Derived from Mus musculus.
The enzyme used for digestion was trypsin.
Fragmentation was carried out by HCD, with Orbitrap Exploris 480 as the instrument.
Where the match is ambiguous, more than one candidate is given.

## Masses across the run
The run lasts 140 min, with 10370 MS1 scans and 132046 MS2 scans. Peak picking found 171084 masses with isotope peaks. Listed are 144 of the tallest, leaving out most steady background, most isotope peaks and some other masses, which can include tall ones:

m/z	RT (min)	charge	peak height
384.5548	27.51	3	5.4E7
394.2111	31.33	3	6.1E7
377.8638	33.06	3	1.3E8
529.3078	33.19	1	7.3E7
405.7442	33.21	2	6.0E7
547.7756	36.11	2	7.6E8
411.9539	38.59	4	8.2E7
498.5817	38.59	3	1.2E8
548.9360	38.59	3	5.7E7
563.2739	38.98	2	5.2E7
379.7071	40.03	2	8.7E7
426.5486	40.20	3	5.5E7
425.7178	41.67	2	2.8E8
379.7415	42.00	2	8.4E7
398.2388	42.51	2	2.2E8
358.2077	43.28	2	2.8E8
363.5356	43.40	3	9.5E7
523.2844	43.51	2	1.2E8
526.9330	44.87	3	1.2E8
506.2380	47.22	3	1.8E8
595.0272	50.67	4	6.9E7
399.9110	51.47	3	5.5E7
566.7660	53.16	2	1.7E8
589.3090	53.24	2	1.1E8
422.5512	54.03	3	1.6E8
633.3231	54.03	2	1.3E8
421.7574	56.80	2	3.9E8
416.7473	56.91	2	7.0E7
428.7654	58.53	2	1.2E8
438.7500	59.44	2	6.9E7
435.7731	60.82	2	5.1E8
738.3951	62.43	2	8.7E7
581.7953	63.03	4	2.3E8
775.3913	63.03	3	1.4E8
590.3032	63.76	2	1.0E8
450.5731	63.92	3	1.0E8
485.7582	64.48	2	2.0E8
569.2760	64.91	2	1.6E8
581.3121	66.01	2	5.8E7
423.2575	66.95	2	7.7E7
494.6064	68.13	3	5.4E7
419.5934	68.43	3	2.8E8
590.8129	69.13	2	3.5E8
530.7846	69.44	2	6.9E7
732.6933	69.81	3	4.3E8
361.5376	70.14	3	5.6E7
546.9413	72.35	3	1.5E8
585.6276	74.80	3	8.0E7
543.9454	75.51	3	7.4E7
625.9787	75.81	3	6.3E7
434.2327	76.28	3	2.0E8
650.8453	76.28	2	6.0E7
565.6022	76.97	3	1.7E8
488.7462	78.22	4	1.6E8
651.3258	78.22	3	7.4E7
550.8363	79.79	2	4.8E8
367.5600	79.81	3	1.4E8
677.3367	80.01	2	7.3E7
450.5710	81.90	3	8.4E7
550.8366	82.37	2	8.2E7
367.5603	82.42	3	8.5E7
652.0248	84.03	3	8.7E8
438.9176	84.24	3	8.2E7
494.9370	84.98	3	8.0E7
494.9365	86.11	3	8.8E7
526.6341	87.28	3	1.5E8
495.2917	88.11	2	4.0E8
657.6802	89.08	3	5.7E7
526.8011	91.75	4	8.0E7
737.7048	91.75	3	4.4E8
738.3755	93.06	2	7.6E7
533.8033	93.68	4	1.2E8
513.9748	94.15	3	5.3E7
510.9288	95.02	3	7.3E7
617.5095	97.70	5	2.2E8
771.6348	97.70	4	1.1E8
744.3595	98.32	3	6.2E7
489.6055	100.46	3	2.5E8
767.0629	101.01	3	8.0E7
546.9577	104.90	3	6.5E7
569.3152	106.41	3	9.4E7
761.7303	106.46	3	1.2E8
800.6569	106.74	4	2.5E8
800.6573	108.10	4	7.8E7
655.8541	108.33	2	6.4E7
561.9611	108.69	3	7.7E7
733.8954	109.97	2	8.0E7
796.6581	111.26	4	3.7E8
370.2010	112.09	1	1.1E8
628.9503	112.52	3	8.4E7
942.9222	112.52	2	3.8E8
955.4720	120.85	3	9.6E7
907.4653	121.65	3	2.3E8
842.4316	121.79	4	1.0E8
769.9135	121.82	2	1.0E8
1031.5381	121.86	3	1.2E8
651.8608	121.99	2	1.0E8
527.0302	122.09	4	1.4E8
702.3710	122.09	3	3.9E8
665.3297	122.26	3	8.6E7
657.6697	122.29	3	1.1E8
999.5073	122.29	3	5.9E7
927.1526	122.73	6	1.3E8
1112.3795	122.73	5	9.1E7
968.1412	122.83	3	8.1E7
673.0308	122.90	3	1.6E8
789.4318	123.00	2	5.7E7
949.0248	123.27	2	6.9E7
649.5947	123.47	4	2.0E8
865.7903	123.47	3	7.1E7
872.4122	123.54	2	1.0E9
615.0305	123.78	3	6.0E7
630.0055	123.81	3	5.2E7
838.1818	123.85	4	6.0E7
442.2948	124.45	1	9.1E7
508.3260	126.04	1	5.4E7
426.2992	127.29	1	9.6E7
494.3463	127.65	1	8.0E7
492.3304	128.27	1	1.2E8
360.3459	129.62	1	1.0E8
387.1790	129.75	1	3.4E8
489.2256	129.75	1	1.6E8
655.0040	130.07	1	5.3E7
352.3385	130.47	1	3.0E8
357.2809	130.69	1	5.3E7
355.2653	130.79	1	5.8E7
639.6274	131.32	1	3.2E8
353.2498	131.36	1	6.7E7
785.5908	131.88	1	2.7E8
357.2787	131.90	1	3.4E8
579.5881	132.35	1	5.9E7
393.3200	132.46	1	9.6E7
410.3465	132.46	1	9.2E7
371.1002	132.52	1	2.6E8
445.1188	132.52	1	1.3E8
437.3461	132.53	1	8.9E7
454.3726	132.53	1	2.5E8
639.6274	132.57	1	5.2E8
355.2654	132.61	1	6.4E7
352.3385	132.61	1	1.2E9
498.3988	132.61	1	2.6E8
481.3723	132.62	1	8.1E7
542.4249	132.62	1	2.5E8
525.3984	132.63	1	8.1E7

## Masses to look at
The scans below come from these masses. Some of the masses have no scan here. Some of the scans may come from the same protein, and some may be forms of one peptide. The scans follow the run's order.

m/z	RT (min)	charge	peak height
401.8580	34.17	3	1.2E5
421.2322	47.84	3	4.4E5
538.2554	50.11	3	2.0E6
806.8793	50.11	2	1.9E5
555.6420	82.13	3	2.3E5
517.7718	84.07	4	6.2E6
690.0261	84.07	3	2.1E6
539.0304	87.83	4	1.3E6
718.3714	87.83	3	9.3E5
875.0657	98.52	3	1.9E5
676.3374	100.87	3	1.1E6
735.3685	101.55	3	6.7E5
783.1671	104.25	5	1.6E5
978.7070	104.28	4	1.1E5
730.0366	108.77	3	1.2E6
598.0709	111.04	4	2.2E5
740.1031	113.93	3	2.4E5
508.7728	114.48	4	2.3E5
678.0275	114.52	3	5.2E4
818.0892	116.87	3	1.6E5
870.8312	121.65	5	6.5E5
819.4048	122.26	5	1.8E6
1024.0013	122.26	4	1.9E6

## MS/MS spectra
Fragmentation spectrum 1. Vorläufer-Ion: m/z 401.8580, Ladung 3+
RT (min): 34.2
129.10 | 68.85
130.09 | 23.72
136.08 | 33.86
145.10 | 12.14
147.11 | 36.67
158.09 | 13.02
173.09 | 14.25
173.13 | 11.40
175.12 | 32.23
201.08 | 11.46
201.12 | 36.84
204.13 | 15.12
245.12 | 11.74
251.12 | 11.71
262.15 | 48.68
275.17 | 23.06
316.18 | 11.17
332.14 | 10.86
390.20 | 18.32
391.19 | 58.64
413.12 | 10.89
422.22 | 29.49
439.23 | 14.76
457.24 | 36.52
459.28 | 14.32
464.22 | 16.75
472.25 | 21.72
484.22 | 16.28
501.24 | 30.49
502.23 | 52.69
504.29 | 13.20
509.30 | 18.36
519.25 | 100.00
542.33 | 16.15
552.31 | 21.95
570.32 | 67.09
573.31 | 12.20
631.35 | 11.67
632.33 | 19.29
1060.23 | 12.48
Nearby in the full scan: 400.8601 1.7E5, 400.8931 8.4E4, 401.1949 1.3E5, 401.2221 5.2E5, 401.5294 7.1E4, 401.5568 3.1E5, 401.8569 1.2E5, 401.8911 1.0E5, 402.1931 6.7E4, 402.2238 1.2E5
Fragment matches: none
ID: no confident match

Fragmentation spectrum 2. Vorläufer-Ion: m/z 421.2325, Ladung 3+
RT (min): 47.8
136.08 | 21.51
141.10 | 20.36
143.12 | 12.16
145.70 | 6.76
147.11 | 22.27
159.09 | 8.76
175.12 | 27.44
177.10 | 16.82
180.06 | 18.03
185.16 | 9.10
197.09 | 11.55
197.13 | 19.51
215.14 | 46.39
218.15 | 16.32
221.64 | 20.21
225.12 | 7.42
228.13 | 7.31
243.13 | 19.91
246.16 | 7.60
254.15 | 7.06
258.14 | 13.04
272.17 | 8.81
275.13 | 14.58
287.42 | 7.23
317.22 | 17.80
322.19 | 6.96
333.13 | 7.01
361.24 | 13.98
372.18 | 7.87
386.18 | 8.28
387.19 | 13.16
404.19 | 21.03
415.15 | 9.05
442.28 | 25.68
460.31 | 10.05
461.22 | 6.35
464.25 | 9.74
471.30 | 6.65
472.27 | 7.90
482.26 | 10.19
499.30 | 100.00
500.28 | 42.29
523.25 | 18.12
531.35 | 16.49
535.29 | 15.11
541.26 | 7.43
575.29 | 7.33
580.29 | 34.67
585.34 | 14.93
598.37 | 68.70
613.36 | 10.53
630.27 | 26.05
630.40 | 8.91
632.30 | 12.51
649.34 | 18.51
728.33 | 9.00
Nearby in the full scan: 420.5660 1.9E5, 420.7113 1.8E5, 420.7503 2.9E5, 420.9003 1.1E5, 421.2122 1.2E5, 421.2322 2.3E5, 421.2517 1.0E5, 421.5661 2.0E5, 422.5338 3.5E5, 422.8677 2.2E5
Fragment matches: 147.11 -> y1 +K, 218.15 -> y2 +A, 317.22 -> y3 +V, 464.25 -> y4 +M[Oxidation], 535.29 -> y5 +A, 649.34 -> y6 +N, 258.14 -> b2 +KE, 387.19 -> b3 +E, 500.28 -> b4 +L, 613.36 -> b5 +L, 471.30 -> y5-CH4SO, 585.34 -> y6-CH4SO, 632.30 -> y6-NH3, 482.26 -> b4-H2O, 333.13 -> int NAM[Oxidation], 372.18 -> int EEL
ID: KEELLNAM[Oxidation]VAK [0.99]
Source protein: Coronin-7 (Coro7, Q9D2V7)

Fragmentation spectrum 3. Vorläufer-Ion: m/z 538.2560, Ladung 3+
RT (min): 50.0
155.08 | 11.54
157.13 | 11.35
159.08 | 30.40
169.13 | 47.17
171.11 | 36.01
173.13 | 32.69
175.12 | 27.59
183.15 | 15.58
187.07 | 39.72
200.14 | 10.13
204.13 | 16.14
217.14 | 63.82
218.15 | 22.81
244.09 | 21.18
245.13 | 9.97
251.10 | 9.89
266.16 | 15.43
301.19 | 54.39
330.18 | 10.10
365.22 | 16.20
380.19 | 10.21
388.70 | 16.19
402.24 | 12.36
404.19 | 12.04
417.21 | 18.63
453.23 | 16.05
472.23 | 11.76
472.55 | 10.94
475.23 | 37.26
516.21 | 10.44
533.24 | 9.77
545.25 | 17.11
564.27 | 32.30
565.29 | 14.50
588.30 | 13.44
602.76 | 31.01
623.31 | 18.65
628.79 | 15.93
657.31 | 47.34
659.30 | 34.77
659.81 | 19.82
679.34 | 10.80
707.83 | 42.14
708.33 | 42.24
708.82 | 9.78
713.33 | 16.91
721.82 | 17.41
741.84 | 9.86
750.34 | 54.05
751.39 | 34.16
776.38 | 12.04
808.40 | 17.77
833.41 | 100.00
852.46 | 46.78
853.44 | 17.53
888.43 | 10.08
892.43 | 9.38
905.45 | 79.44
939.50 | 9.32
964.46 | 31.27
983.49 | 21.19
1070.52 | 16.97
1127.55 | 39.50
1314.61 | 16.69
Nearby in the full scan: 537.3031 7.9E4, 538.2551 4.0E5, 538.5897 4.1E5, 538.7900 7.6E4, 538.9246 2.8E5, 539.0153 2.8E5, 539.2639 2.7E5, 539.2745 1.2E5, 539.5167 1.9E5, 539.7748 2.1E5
Fragment matches: 218.15 -> y2 +AK, 365.22 -> y3 +F, 623.31 -> y5 +EE, 751.39 -> y6 +K, 983.49 -> y8 +MT, 1070.52 -> y9 +S, 1127.55 -> y10 +G, 564.27 -> y10²⁺, 628.79 -> y11²⁺ +E, 657.31 -> y12²⁺ +G, 721.82 -> y13²⁺ +E, 750.34 -> y14²⁺ +G, 171.11 -> b2 +LG, 200.14 -> y2-H2O, 244.09 -> int GEG
ID: LGEGEGSMTKEEFAK [0.99]
Source protein: Sorting nexin-5 (Snx5, Q9D8U8)
Looks chimeric with: YGDYNKEIHKPGYLANDR [z=4] - 175.12 -> y1, 404.19 -> y3, 475.23 -> y4, 808.40 -> y7, 905.45 -> y8

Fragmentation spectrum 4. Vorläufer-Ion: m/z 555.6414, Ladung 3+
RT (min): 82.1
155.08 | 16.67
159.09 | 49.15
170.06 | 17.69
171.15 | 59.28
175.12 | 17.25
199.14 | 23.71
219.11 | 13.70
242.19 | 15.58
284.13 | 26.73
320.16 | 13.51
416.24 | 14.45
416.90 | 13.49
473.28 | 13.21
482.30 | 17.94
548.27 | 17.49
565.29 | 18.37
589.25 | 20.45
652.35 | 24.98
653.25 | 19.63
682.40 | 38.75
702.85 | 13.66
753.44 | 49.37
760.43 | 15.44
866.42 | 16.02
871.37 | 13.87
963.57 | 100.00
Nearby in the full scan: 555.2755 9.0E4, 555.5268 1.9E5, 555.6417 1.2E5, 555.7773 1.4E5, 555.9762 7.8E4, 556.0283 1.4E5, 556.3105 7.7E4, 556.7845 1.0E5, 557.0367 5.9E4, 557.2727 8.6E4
Fragment matches: 175.12 -> y1 +R, 682.40 -> y6, 753.44 -> y7 +A, 963.57 -> y9 +PL, 482.30 -> y9²⁺, 652.35 -> y13²⁺, 199.14 -> b2 +VV, 473.28 -> y9-H2O²⁺, 171.15 -> a2, 155.08 -> int GP, 284.13 -> int PGE
ID: VVYGPGEPLAGTVHLR [0.90]
Source protein: Arrestin domain-containing protein 1 (Arrdc1, Q99KN1)

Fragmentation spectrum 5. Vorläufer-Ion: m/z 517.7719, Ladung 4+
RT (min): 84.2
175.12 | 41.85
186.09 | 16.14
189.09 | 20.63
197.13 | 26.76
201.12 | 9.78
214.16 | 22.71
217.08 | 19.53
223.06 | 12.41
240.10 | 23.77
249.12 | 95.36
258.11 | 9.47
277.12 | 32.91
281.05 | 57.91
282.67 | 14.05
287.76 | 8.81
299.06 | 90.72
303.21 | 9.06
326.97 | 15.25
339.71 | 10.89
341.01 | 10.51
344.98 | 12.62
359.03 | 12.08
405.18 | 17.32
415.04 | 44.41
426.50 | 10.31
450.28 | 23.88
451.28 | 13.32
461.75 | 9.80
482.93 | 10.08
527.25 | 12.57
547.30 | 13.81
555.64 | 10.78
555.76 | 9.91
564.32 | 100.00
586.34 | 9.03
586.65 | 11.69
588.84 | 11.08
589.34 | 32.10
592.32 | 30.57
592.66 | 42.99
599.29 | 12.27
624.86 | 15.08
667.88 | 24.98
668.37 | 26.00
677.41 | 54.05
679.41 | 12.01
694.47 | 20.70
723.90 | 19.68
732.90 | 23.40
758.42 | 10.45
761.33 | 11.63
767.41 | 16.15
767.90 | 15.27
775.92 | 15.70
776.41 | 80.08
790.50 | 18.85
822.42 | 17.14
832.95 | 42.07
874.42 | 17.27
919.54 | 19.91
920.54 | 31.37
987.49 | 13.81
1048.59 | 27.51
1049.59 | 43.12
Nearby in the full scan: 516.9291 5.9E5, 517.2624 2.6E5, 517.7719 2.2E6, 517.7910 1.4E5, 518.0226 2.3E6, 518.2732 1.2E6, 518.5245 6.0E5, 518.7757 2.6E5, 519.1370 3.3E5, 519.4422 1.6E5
Fragment matches: 175.12 -> y1 +R, 303.21 -> y2 +K, 450.28 -> y3 +F, 564.32 -> y4 +N, 282.67 -> y4²⁺, 677.41 -> y5 +I, 790.50 -> y6 +L, 919.54 -> y7 +E, 1048.59 -> y8 +E, 588.84 -> y9²⁺ +K, 667.88 -> y11²⁺ +SA, 775.92 -> y13²⁺ +SE, 277.12 -> b2 +FE, 405.18 -> b3 +Q, 547.30 -> y4-NH3, 767.41 -> y13-NH3²⁺, 874.42 -> b15-H2O²⁺, 249.12 -> a2, 668.37 -> y11²⁺ M+1
ID: FEQLSESAKEELINFKR [0.99]
Source protein: Sorting nexin-5 (Snx5, Q9D8U8)

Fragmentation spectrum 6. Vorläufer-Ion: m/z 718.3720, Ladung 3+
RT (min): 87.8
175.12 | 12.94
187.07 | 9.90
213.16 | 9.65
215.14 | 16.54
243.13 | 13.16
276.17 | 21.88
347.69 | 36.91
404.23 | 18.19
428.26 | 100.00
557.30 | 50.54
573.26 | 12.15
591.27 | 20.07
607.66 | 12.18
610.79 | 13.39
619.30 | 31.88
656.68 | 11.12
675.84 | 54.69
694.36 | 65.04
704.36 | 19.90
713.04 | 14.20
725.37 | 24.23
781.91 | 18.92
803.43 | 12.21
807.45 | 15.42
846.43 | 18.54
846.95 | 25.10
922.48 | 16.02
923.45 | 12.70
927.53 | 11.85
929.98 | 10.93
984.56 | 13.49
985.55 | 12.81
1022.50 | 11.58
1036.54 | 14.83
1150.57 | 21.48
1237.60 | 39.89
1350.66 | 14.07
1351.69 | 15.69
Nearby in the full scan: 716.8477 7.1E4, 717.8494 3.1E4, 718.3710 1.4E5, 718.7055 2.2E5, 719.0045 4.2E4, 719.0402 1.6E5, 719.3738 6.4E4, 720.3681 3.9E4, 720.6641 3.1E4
Fragment matches: 175.12 -> y1 +R, 428.26 -> y4 +PGV, 557.30 -> y5 +E, 694.36 -> y6 +H, 347.69 -> y6²⁺, 807.45 -> y7 +L, 404.23 -> y7²⁺, 922.48 -> y8 +D, 1036.54 -> y9 +N, 1150.57 -> y10 +N, 1237.60 -> y11 +S, 619.30 -> y11²⁺, 1350.66 -> y12 +L, 675.84 -> y12²⁺, 725.37 -> y13²⁺ +V, 781.91 -> y14²⁺ +L, 846.43 -> y15²⁺ +E, 187.07 -> b2 +AD, 591.27 -> b5 +FKE, 704.36 -> b6 +L, 803.43 -> b7 +V, 610.79 -> y11-NH3²⁺, 573.26 -> b5-H2O, 985.55 -> b9-H2O, 213.16 -> int LV, 215.14 -> int EL-CO, 243.13 -> int EL, 276.17 -> int FK
ID: ADFKELVLSNNDLHEPGVR [0.99]
Source protein: Ribonuclease inhibitor (Rnh1, Q91VI7)

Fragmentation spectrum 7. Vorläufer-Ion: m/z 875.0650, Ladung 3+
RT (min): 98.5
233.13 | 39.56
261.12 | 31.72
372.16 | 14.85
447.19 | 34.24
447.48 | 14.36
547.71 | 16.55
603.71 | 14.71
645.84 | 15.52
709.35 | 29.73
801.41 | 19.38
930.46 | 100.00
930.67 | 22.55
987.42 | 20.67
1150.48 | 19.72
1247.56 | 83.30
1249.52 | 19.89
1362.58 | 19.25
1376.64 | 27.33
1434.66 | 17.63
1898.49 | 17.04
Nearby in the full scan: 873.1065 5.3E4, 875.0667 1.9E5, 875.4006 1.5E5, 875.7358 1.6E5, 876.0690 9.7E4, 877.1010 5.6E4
Fragment matches: 709.35 -> y5, 987.42 -> y7 +YD, 1150.48 -> y8 +Y, 1247.56 -> y9 +P, 1362.58 -> y10 +D, 801.41 -> b7, 930.46 -> b8 +E, 1376.64 -> b12, 233.13 -> int PY-CO, 261.12 -> int PY, 447.19 -> int PYAD
ID: DVRDTTLEPYADPYYDYEIER [0.90]
Source protein: Zinc finger CCCH domain-containing protein 18 (Zc3h18, Q0P678)

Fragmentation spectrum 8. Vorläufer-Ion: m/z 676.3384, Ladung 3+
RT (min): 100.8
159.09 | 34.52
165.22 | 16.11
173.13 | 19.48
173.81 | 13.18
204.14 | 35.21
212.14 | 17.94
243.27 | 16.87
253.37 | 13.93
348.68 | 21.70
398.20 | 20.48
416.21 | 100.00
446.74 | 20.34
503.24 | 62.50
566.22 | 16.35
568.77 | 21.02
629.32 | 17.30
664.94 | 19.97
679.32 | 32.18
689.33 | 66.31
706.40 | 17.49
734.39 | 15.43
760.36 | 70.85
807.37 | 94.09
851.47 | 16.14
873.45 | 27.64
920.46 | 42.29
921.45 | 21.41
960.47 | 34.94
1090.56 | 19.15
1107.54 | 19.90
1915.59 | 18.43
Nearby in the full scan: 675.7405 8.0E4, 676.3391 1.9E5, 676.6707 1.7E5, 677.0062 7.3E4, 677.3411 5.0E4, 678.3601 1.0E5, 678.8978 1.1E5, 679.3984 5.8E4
Fragment matches: 204.14 -> y2 +GK, 416.21 -> y4 +PD, 503.24 -> y5 +S, 689.33 -> y6 +W, 760.36 -> y7 +A, 873.45 -> y8 +L, 960.47 -> y9 +S, 1107.54 -> y10 +F, 679.32 -> b6, 807.37 -> b7 +Q, 920.46 -> b8 +I, 398.20 -> y4-H2O, 568.77 -> b10-H2O²⁺, 159.09 -> imm. W
ID: LQGHQDQIFSLAWSPDGK [0.99]
Source protein: Coronin-7 (Coro7, Q9D2V7)

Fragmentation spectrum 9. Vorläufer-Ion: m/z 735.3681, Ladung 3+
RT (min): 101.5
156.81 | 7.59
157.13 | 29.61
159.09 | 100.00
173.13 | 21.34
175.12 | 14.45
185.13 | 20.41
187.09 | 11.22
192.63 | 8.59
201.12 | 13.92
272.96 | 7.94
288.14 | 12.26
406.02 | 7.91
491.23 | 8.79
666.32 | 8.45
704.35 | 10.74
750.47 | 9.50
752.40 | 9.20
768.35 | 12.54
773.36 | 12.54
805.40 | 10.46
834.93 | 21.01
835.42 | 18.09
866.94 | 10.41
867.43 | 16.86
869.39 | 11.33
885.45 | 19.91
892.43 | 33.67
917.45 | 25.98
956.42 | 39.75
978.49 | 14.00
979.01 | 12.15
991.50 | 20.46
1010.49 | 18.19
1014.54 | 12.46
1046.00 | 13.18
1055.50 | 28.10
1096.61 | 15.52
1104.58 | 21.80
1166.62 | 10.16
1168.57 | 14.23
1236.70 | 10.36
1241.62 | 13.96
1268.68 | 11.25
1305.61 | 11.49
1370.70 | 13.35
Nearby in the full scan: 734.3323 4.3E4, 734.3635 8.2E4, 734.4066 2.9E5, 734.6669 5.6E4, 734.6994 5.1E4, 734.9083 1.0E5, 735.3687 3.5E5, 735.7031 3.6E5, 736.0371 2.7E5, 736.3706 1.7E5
Fragment matches: 175.12 -> y1 +R, 768.35 -> y6, 869.39 -> y7 +T, 956.42 -> y8 +S, 1055.50 -> y9 +V, 1168.57 -> y10 +L, 866.94 -> y15²⁺, 917.45 -> y16²⁺ +T, 1010.49 -> y17²⁺ +W, 1046.00 -> y18²⁺ +A, 185.13 -> b2 +LA, 704.35 -> y6-CH4SO, 892.43 -> y8-CH4SO, 991.50 -> y9-CH4SO, 1104.58 -> y10-CH4SO, 773.36 -> y13-NH3²⁺, 834.93 -> y15-CH4SO²⁺, 885.45 -> y16-CH4SO²⁺, 978.49 -> y17-CH4SO²⁺, 752.40 -> b7-H2O, 157.13 -> a2, 288.14 -> int WT, 159.09 -> imm. W
ID: LAWTGIQEHLVSTGFNQM[Oxidation]R [0.99]
Source protein: Coronin-7 (Coro7, Q9D2V7)

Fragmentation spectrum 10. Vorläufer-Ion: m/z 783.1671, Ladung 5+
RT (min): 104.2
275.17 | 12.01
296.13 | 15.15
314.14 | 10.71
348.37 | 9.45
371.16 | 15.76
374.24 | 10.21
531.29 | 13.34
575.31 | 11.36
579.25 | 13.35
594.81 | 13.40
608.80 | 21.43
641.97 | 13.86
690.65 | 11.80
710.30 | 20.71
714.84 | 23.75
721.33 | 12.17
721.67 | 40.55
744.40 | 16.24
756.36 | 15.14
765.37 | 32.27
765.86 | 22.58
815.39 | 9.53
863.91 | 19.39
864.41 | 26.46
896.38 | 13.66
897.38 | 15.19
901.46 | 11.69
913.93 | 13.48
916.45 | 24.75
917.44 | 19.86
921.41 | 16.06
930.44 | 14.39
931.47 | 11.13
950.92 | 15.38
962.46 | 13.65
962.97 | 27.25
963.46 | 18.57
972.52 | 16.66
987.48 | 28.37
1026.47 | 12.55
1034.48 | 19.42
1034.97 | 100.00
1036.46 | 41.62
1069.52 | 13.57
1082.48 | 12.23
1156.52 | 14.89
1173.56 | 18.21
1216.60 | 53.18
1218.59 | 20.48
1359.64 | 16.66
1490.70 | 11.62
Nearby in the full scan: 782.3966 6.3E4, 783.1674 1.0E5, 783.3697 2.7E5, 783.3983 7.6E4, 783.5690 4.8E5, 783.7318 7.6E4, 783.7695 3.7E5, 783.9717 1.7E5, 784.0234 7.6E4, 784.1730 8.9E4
Fragment matches: 275.17 -> y2 +QK, 374.24 -> y3 +V, 744.40 -> y6 +NQQ, 916.45 -> y8 +GD, 987.48 -> y9 +A, 1173.56 -> y10 +W, 1359.64 -> y11 +W, 1490.70 -> y12 +M, 950.92 -> y16²⁺, 1034.97 -> y18²⁺ +PA, 1156.52 -> y21²⁺ +GSV, 1069.52 -> b9, 1216.60 -> b10 +F, 608.80 -> b10²⁺, 714.84 -> b12²⁺ +PD, 765.37 -> b13²⁺ +T, 1026.47 -> y18-NH3²⁺, 756.36 -> b13-H2O²⁺, 863.91 -> b16-H2O²⁺, 864.41 -> b16-NH3²⁺, 913.93 -> b17-NH3²⁺, 962.46 -> b18-NH3²⁺, 314.14 -> int PDT, 371.16 -> int PASD, 579.25 -> int PASDAH
ID: KAVEFHEDLFPDTAGSVPASDAHMWWAGDNQQVQK [0.90]
Source protein: Coronin-7 (Coro7, Q9D2V7)

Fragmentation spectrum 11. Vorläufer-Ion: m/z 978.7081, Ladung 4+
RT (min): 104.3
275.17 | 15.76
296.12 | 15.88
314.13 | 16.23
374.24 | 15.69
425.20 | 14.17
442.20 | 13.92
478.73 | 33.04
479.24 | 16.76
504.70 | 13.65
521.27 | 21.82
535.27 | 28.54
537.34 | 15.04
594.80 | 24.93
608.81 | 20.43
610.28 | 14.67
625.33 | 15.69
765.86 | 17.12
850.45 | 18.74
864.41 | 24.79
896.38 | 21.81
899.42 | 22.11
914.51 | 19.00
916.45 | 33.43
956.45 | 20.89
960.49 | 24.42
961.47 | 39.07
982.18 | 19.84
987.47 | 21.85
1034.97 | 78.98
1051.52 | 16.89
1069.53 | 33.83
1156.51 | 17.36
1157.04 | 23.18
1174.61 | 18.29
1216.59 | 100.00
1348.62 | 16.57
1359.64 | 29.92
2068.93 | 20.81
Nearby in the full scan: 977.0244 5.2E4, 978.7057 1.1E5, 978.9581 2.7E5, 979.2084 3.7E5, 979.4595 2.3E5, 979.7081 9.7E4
Same neutral mass as scan 10, at another charge and at about the same time. The peaks in common include scan 10's b10²⁺, y2, y3, y8, y9, y11, y18²⁺ and y21²⁺.
Fragment matches: 275.17 -> y2 +QK, 374.24 -> y3 +V, 916.45 -> y8, 987.47 -> y9 +A, 1359.64 -> y11 +WW, 2068.93 -> y18, 1034.97 -> y18²⁺, 1156.51 -> y21²⁺ +GSV, 1348.62 -> y25²⁺, 899.42 -> y25³⁺, 956.45 -> b8, 478.73 -> b8²⁺, 1069.53 -> b9 +L, 535.27 -> b9²⁺, 1216.59 -> b10 +F, 608.81 -> b10²⁺, 1051.52 -> b9-H2O, 864.41 -> b16-NH3²⁺, 296.12 -> int PDT-H2O, 314.13 -> int PDT
ID: KAVEFHEDLFPDTAGSVPASDAHMWWAGDNQQVQK [0.90]
Source protein: Coronin-7 (Coro7, Q9D2V7)

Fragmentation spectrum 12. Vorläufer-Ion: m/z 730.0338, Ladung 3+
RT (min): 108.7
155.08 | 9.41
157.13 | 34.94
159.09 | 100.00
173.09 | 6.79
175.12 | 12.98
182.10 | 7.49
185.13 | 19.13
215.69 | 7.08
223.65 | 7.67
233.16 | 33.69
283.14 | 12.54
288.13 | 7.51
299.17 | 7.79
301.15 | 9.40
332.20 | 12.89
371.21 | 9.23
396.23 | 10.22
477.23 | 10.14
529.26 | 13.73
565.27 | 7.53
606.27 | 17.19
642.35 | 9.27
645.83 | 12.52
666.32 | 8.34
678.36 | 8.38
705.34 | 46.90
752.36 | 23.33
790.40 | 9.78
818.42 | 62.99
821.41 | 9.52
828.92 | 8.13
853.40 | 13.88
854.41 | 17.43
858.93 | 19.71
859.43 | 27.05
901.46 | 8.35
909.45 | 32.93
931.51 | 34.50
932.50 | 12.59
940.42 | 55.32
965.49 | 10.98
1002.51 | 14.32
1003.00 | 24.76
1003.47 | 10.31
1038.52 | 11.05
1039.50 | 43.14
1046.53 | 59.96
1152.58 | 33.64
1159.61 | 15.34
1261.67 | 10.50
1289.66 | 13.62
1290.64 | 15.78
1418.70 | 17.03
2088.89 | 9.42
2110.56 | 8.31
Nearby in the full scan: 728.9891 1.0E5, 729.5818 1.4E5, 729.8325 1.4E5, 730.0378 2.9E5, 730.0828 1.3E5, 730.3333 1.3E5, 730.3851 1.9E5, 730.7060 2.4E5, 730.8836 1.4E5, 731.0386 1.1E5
Compared with scan 9, this peptide measures about 16.00 Da lighter. Shared peaks include that scan's b2 and y1. Shifted by that mass: scan 9's y6 to 752.36, y7 to 853.40, y8 to 940.42, y9 to 1039.50, y10 to 1152.58.
Fragment matches: 175.12 -> y1 +R, 752.36 -> y6, 853.40 -> y7 +T, 940.42 -> y8 +S, 1039.50 -> y9 +V, 1152.58 -> y10 +L, 1289.66 -> y11 +H, 1418.70 -> y12 +E, 858.93 -> y15²⁺ +GIQ, 909.45 -> y16²⁺ +T, 1002.51 -> y17²⁺ +W, 185.13 -> b2 +LA, 371.21 -> b3 +W, 821.41 -> y14-H2O²⁺, 157.13 -> a2, 288.13 -> int WT, 159.09 -> imm. W, 859.43 -> y15²⁺ M+1
ID: LAWTGIQEHLVSTGFNQMR [0.99]
Source protein: Coronin-7 (Coro7, Q9D2V7)
Looks chimeric with: AGATLDILVENMGR [z=2] - 301.15 -> b4, 477.23 -> y4, 529.26 -> b6, 606.27 -> y5, 642.35 -> b7, 705.34 -> y6, 818.42 -> y7, 931.51 -> y8, 1046.53 -> y9, 1159.61 -> y10

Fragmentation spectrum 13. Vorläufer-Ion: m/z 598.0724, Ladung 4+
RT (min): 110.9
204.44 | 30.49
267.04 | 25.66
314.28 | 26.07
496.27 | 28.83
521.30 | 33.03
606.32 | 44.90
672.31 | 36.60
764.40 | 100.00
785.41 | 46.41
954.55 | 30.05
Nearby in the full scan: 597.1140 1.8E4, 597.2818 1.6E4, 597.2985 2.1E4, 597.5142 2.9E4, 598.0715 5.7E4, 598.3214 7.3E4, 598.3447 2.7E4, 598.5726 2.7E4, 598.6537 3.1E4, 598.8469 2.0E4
Fragment matches: 785.41 -> y7, 606.32 -> y11²⁺, 521.30 -> b6, 764.40 -> b8 +EN
ID: VPPGGLENVLTTPETVLTGHTEK [0.60]; else something else [0.40]
Source protein: Coronin-7 (Coro7, Q9D2V7), if the peptide is right

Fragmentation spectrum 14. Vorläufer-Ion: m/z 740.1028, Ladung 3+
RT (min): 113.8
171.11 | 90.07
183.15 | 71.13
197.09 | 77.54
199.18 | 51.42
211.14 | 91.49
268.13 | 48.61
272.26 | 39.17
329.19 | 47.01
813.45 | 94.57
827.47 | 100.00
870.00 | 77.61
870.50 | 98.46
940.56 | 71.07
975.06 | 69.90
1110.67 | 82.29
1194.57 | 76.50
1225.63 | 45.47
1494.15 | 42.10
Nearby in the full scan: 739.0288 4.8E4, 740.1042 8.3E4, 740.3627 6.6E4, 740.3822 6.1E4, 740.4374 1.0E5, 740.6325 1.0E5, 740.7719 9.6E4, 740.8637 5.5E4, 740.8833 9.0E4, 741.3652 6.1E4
Fragment matches: 329.19 -> y3 +PGR, 827.47 -> y7, 940.56 -> y8 +L, 1110.67 -> y10 +AV, 813.45 -> y16²⁺, 870.00 -> y17²⁺ +L, 975.06 -> y19²⁺ +PL, 171.11 -> b2 +VA, 183.15 -> int PL-CO, 211.14 -> int PL, 870.50 -> y17²⁺ M+1
ID: VAVPLLSSGGQVAVLELQKPGR [0.90]
Source protein: Coronin-7 (Coro7, Q9D2V7)

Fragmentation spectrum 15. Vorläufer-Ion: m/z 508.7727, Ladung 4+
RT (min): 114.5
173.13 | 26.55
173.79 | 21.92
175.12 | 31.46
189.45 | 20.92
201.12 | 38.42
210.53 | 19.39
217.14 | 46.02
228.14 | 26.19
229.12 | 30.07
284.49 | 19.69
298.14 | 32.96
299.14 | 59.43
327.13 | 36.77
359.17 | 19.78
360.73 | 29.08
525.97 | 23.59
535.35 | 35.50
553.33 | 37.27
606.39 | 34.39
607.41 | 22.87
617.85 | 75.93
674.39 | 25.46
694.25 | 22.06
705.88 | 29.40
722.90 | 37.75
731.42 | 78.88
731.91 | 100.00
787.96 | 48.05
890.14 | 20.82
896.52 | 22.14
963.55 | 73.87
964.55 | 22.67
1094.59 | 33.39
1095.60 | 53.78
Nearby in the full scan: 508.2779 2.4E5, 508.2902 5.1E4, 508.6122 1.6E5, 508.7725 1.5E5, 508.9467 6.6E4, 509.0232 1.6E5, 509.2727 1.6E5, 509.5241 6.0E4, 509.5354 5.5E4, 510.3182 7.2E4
Fragment matches: 175.12 -> y1 +R, 360.73 -> y5²⁺, 963.55 -> y7 +KD, 553.33 -> y9²⁺ +AA, 617.85 -> y10²⁺ +E, 674.39 -> y11²⁺ +I, 731.42 -> y12²⁺ +N, 787.96 -> y13²⁺ +L, 327.13 -> b2 +YY, 722.90 -> y12-NH3²⁺, 299.14 -> a2, 201.12 -> int DL-CO, 228.14 -> int LN, 229.12 -> int DL, 359.17 -> int MLN
ID: YYMLNIEAAKDLLYRR [0.99]
Source protein: Sorting nexin-5 (Snx5, Q9D8U8)

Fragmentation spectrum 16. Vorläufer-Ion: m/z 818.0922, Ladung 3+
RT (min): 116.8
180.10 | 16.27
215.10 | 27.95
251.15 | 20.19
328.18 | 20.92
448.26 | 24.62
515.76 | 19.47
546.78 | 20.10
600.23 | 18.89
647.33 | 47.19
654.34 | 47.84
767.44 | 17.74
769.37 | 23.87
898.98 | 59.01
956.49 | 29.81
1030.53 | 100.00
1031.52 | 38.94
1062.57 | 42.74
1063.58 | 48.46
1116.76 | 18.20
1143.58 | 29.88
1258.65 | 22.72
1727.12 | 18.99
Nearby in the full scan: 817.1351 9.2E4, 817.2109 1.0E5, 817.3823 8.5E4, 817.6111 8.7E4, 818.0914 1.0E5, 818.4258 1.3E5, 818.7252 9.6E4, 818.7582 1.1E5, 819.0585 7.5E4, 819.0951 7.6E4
Fragment matches: 1030.53 -> y9, 515.76 -> y9²⁺, 1143.58 -> y10 +I, 1258.65 -> y11 +D, 898.98 -> y16²⁺, 956.49 -> y17²⁺ +D, 215.10 -> b2 +VD, 328.18 -> b3 +L, 654.34 -> int PSLQID
ID: VDLNVDPSLQIDIPDALSERDK [0.90]
Source protein: Sorting nexin-5 (Snx5, Q9D8U8)

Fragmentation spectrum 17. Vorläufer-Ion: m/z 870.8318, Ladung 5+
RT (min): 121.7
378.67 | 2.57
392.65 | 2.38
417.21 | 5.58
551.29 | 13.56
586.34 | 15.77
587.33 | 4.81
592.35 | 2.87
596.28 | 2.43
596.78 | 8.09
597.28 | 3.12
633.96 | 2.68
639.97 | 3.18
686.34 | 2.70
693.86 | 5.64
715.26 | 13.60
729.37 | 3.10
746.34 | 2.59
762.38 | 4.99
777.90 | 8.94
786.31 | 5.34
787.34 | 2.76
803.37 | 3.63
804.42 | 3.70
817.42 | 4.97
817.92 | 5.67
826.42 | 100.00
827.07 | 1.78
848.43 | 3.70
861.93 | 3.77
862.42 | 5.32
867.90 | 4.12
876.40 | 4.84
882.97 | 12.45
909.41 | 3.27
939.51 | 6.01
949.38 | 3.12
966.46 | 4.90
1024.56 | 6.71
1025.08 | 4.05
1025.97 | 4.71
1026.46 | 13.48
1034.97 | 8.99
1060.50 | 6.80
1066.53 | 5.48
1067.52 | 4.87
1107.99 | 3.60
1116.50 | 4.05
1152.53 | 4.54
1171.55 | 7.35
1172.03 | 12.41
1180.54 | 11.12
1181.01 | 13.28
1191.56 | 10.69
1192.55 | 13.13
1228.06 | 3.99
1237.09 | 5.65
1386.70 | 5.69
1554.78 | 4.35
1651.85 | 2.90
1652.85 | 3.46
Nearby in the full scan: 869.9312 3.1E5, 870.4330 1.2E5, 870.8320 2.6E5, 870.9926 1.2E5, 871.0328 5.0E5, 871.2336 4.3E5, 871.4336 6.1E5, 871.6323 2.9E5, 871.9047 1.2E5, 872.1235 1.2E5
Fragment matches: 586.34 -> y5, 848.43 -> y7 +FD, 1060.50 -> y9 +PD, 1386.70 -> y12 +PTK, 693.86 -> y12²⁺, 729.37 -> y13²⁺ +A, 1554.78 -> y14 +P, 777.90 -> y14²⁺, 1651.85 -> y15 +P, 826.42 -> y15²⁺, 551.29 -> y15³⁺, 882.97 -> y16²⁺ +I, 939.51 -> y17²⁺ +I, 1024.56 -> y19²⁺ +GL, 378.67 -> b6²⁺, 1192.55 -> b9 +WLH, 596.78 -> b9²⁺, 876.40 -> b14²⁺, 1034.97 -> b17²⁺ +TTD, 1116.50 -> b18²⁺ +Y, 1180.54 -> b20²⁺ +AG, 1237.09 -> b21²⁺ +L, 817.42 -> y15-H2O²⁺, 817.92 -> y15-NH3²⁺, 803.37 -> b13-NH3²⁺, 867.90 -> b14-NH3²⁺, 1025.97 -> b17-H2O²⁺, 1026.46 -> b17-NH3²⁺, 1107.99 -> b18-NH3²⁺, 1172.03 -> b20-NH3²⁺, 1228.06 -> b21-H2O²⁺, 592.35 -> int PPAPTK, 1652.85 -> y15 M+1
ID: QHEDFVWLHDTLTETTDYAGLIIPPAPTKPDFDGPREK [0.90]
Source protein: Sorting nexin-5 (Snx5, Q9D8U8)

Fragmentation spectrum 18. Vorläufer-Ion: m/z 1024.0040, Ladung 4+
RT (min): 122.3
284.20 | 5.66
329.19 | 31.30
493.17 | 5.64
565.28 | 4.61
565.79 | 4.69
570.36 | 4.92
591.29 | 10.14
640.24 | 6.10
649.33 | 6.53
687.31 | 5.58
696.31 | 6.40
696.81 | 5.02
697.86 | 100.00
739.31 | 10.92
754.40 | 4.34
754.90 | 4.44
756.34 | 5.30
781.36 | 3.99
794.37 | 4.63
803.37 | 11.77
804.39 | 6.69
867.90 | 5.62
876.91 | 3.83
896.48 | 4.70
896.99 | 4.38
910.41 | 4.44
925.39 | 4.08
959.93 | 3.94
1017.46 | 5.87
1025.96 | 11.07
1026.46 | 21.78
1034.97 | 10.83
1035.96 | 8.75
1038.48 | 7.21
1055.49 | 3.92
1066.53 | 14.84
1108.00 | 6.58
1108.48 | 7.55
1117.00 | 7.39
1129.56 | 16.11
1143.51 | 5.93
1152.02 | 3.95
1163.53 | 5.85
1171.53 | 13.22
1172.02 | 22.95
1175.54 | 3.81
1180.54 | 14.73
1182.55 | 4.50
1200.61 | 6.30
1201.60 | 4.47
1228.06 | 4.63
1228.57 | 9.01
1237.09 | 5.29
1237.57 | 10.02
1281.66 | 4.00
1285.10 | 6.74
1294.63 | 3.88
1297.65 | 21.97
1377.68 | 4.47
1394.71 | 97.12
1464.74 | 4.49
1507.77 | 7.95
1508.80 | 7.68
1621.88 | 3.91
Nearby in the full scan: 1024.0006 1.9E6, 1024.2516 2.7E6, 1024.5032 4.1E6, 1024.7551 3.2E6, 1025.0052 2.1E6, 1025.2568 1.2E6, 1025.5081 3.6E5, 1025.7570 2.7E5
Against scan 17, the neutral mass is about 257.14 Da lighter. Recurring here: that scan's b17²⁺, b20²⁺ and b21²⁺. Shifted by that mass, divided by the ion's charge: scan 17's y5 to 329.19 (y3 here), y7 to 591.29 (y5 here), y9 to 803.37 (y7 here), y12 to 1129.56 (y10 here), y12²⁺ to 565.28 (y10²⁺ here).
Fragment matches: 329.19 -> y3 +GPR, 591.29 -> y5 +FD, 803.37 -> y7 +PD, 1129.56 -> y10 +PTK, 565.28 -> y10²⁺, 1200.61 -> y11 +A, 1297.65 -> y12 +P, 649.33 -> y12²⁺, 1394.71 -> y13 +P, 697.86 -> y13²⁺, 1507.77 -> y14 +I, 754.40 -> y14²⁺, 756.34 -> b6, 1055.49 -> b8 +WL, 1034.97 -> b17²⁺, 1152.02 -> b19²⁺ +YA, 1180.54 -> b20²⁺ +G, 1237.09 -> b21²⁺ +L, 1377.68 -> y13-NH3, 493.17 -> b4-NH3, 640.24 -> b5-NH3, 739.31 -> b6-NH3, 925.39 -> b7-NH3, 1038.48 -> b8-NH3, 1175.54 -> b9-NH3, 696.31 -> b11-NH3²⁺, 867.90 -> b14-NH3²⁺, 1025.96 -> b17-H2O²⁺, 1026.46 -> b17-NH3²⁺, 1108.00 -> b18-NH3²⁺, 1143.51 -> b19-NH3²⁺, 1171.53 -> b20-H2O²⁺, 1172.02 -> b20-NH3²⁺, 1228.06 -> b21-H2O²⁺, 1228.57 -> b21-NH3²⁺, 1285.10 -> b22-NH3²⁺, 284.20 -> int GLI, 565.79 -> y10²⁺ M+1, 754.90 -> y14²⁺ M+1
ID: QHEDFVWLHDTLTETTDYAGLIIPPAPTKPDFDGPR [0.90]
Source protein: Sorting nexin-5 (Snx5, Q9D8U8)

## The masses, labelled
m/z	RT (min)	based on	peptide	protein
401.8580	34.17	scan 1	no label	-
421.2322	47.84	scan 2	KEELLNAM[Oxidation]VAK	Coro7
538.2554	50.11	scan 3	LGEGEGSMTKEEFAK	Snx5
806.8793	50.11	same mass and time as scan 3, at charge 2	LGEGEGSMTKEEFAK	Snx5
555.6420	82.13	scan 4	VVYGPGEPLAGTVHLR	Arrdc1
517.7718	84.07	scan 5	FEQLSESAKEELINFKR	Snx5
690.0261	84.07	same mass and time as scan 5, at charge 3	FEQLSESAKEELINFKR	Snx5
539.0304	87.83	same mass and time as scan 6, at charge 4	ADFKELVLSNNDLHEPGVR	Rnh1
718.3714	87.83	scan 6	ADFKELVLSNNDLHEPGVR	Rnh1
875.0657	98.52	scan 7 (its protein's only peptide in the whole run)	DVRDTTLEPYADPYYDYEIER	Zc3h18 (rests on one peptide)
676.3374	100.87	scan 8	LQGHQDQIFSLAWSPDGK	Coro7
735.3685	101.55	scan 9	LAWTGIQEHLVSTGFNQM[Oxidation]R	Coro7
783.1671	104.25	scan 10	KAVEFHEDLFPDTAGSVPASDAHMWWAGDNQQVQK	Coro7
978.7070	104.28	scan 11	KAVEFHEDLFPDTAGSVPASDAHMWWAGDNQQVQK	Coro7
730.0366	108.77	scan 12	LAWTGIQEHLVSTGFNQMR	Coro7
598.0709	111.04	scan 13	VPPGGLENVLTTPETVLTGHTEK (uncertain)	Coro7, if the peptide is right
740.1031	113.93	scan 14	VAVPLLSSGGQVAVLELQKPGR	Coro7
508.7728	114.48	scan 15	YYMLNIEAAKDLLYRR	Snx5
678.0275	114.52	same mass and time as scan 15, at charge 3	YYMLNIEAAKDLLYRR	Snx5
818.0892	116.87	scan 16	VDLNVDPSLQIDIPDALSERDK	Snx5
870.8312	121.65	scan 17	QHEDFVWLHDTLTETTDYAGLIIPPAPTKPDFDGPREK	Snx5
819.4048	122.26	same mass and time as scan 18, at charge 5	QHEDFVWLHDTLTETTDYAGLIIPPAPTKPDFDGPR	Snx5
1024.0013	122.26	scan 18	QHEDFVWLHDTLTETTDYAGLIIPPAPTKPDFDGPR	Snx5

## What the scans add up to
- Scans 2, 8, 9, 10, 11, 12 and 14: 5 peptides of Coronin-7 (Coro7, Q9D2V7). These scans cover residues 218-236, 348-382, 508-529, 630-647 and 890-900 of its 922 residues. Scan 13 may belong here too.
- Scans 3, 5, 15, 16, 17 and 18: 6 peptides of Sorting nexin-5 (Snx5, Q9D8U8). These scans cover residues 23-44, 68-105, 109-123, 297-312 and 350-366 of its 404 residues.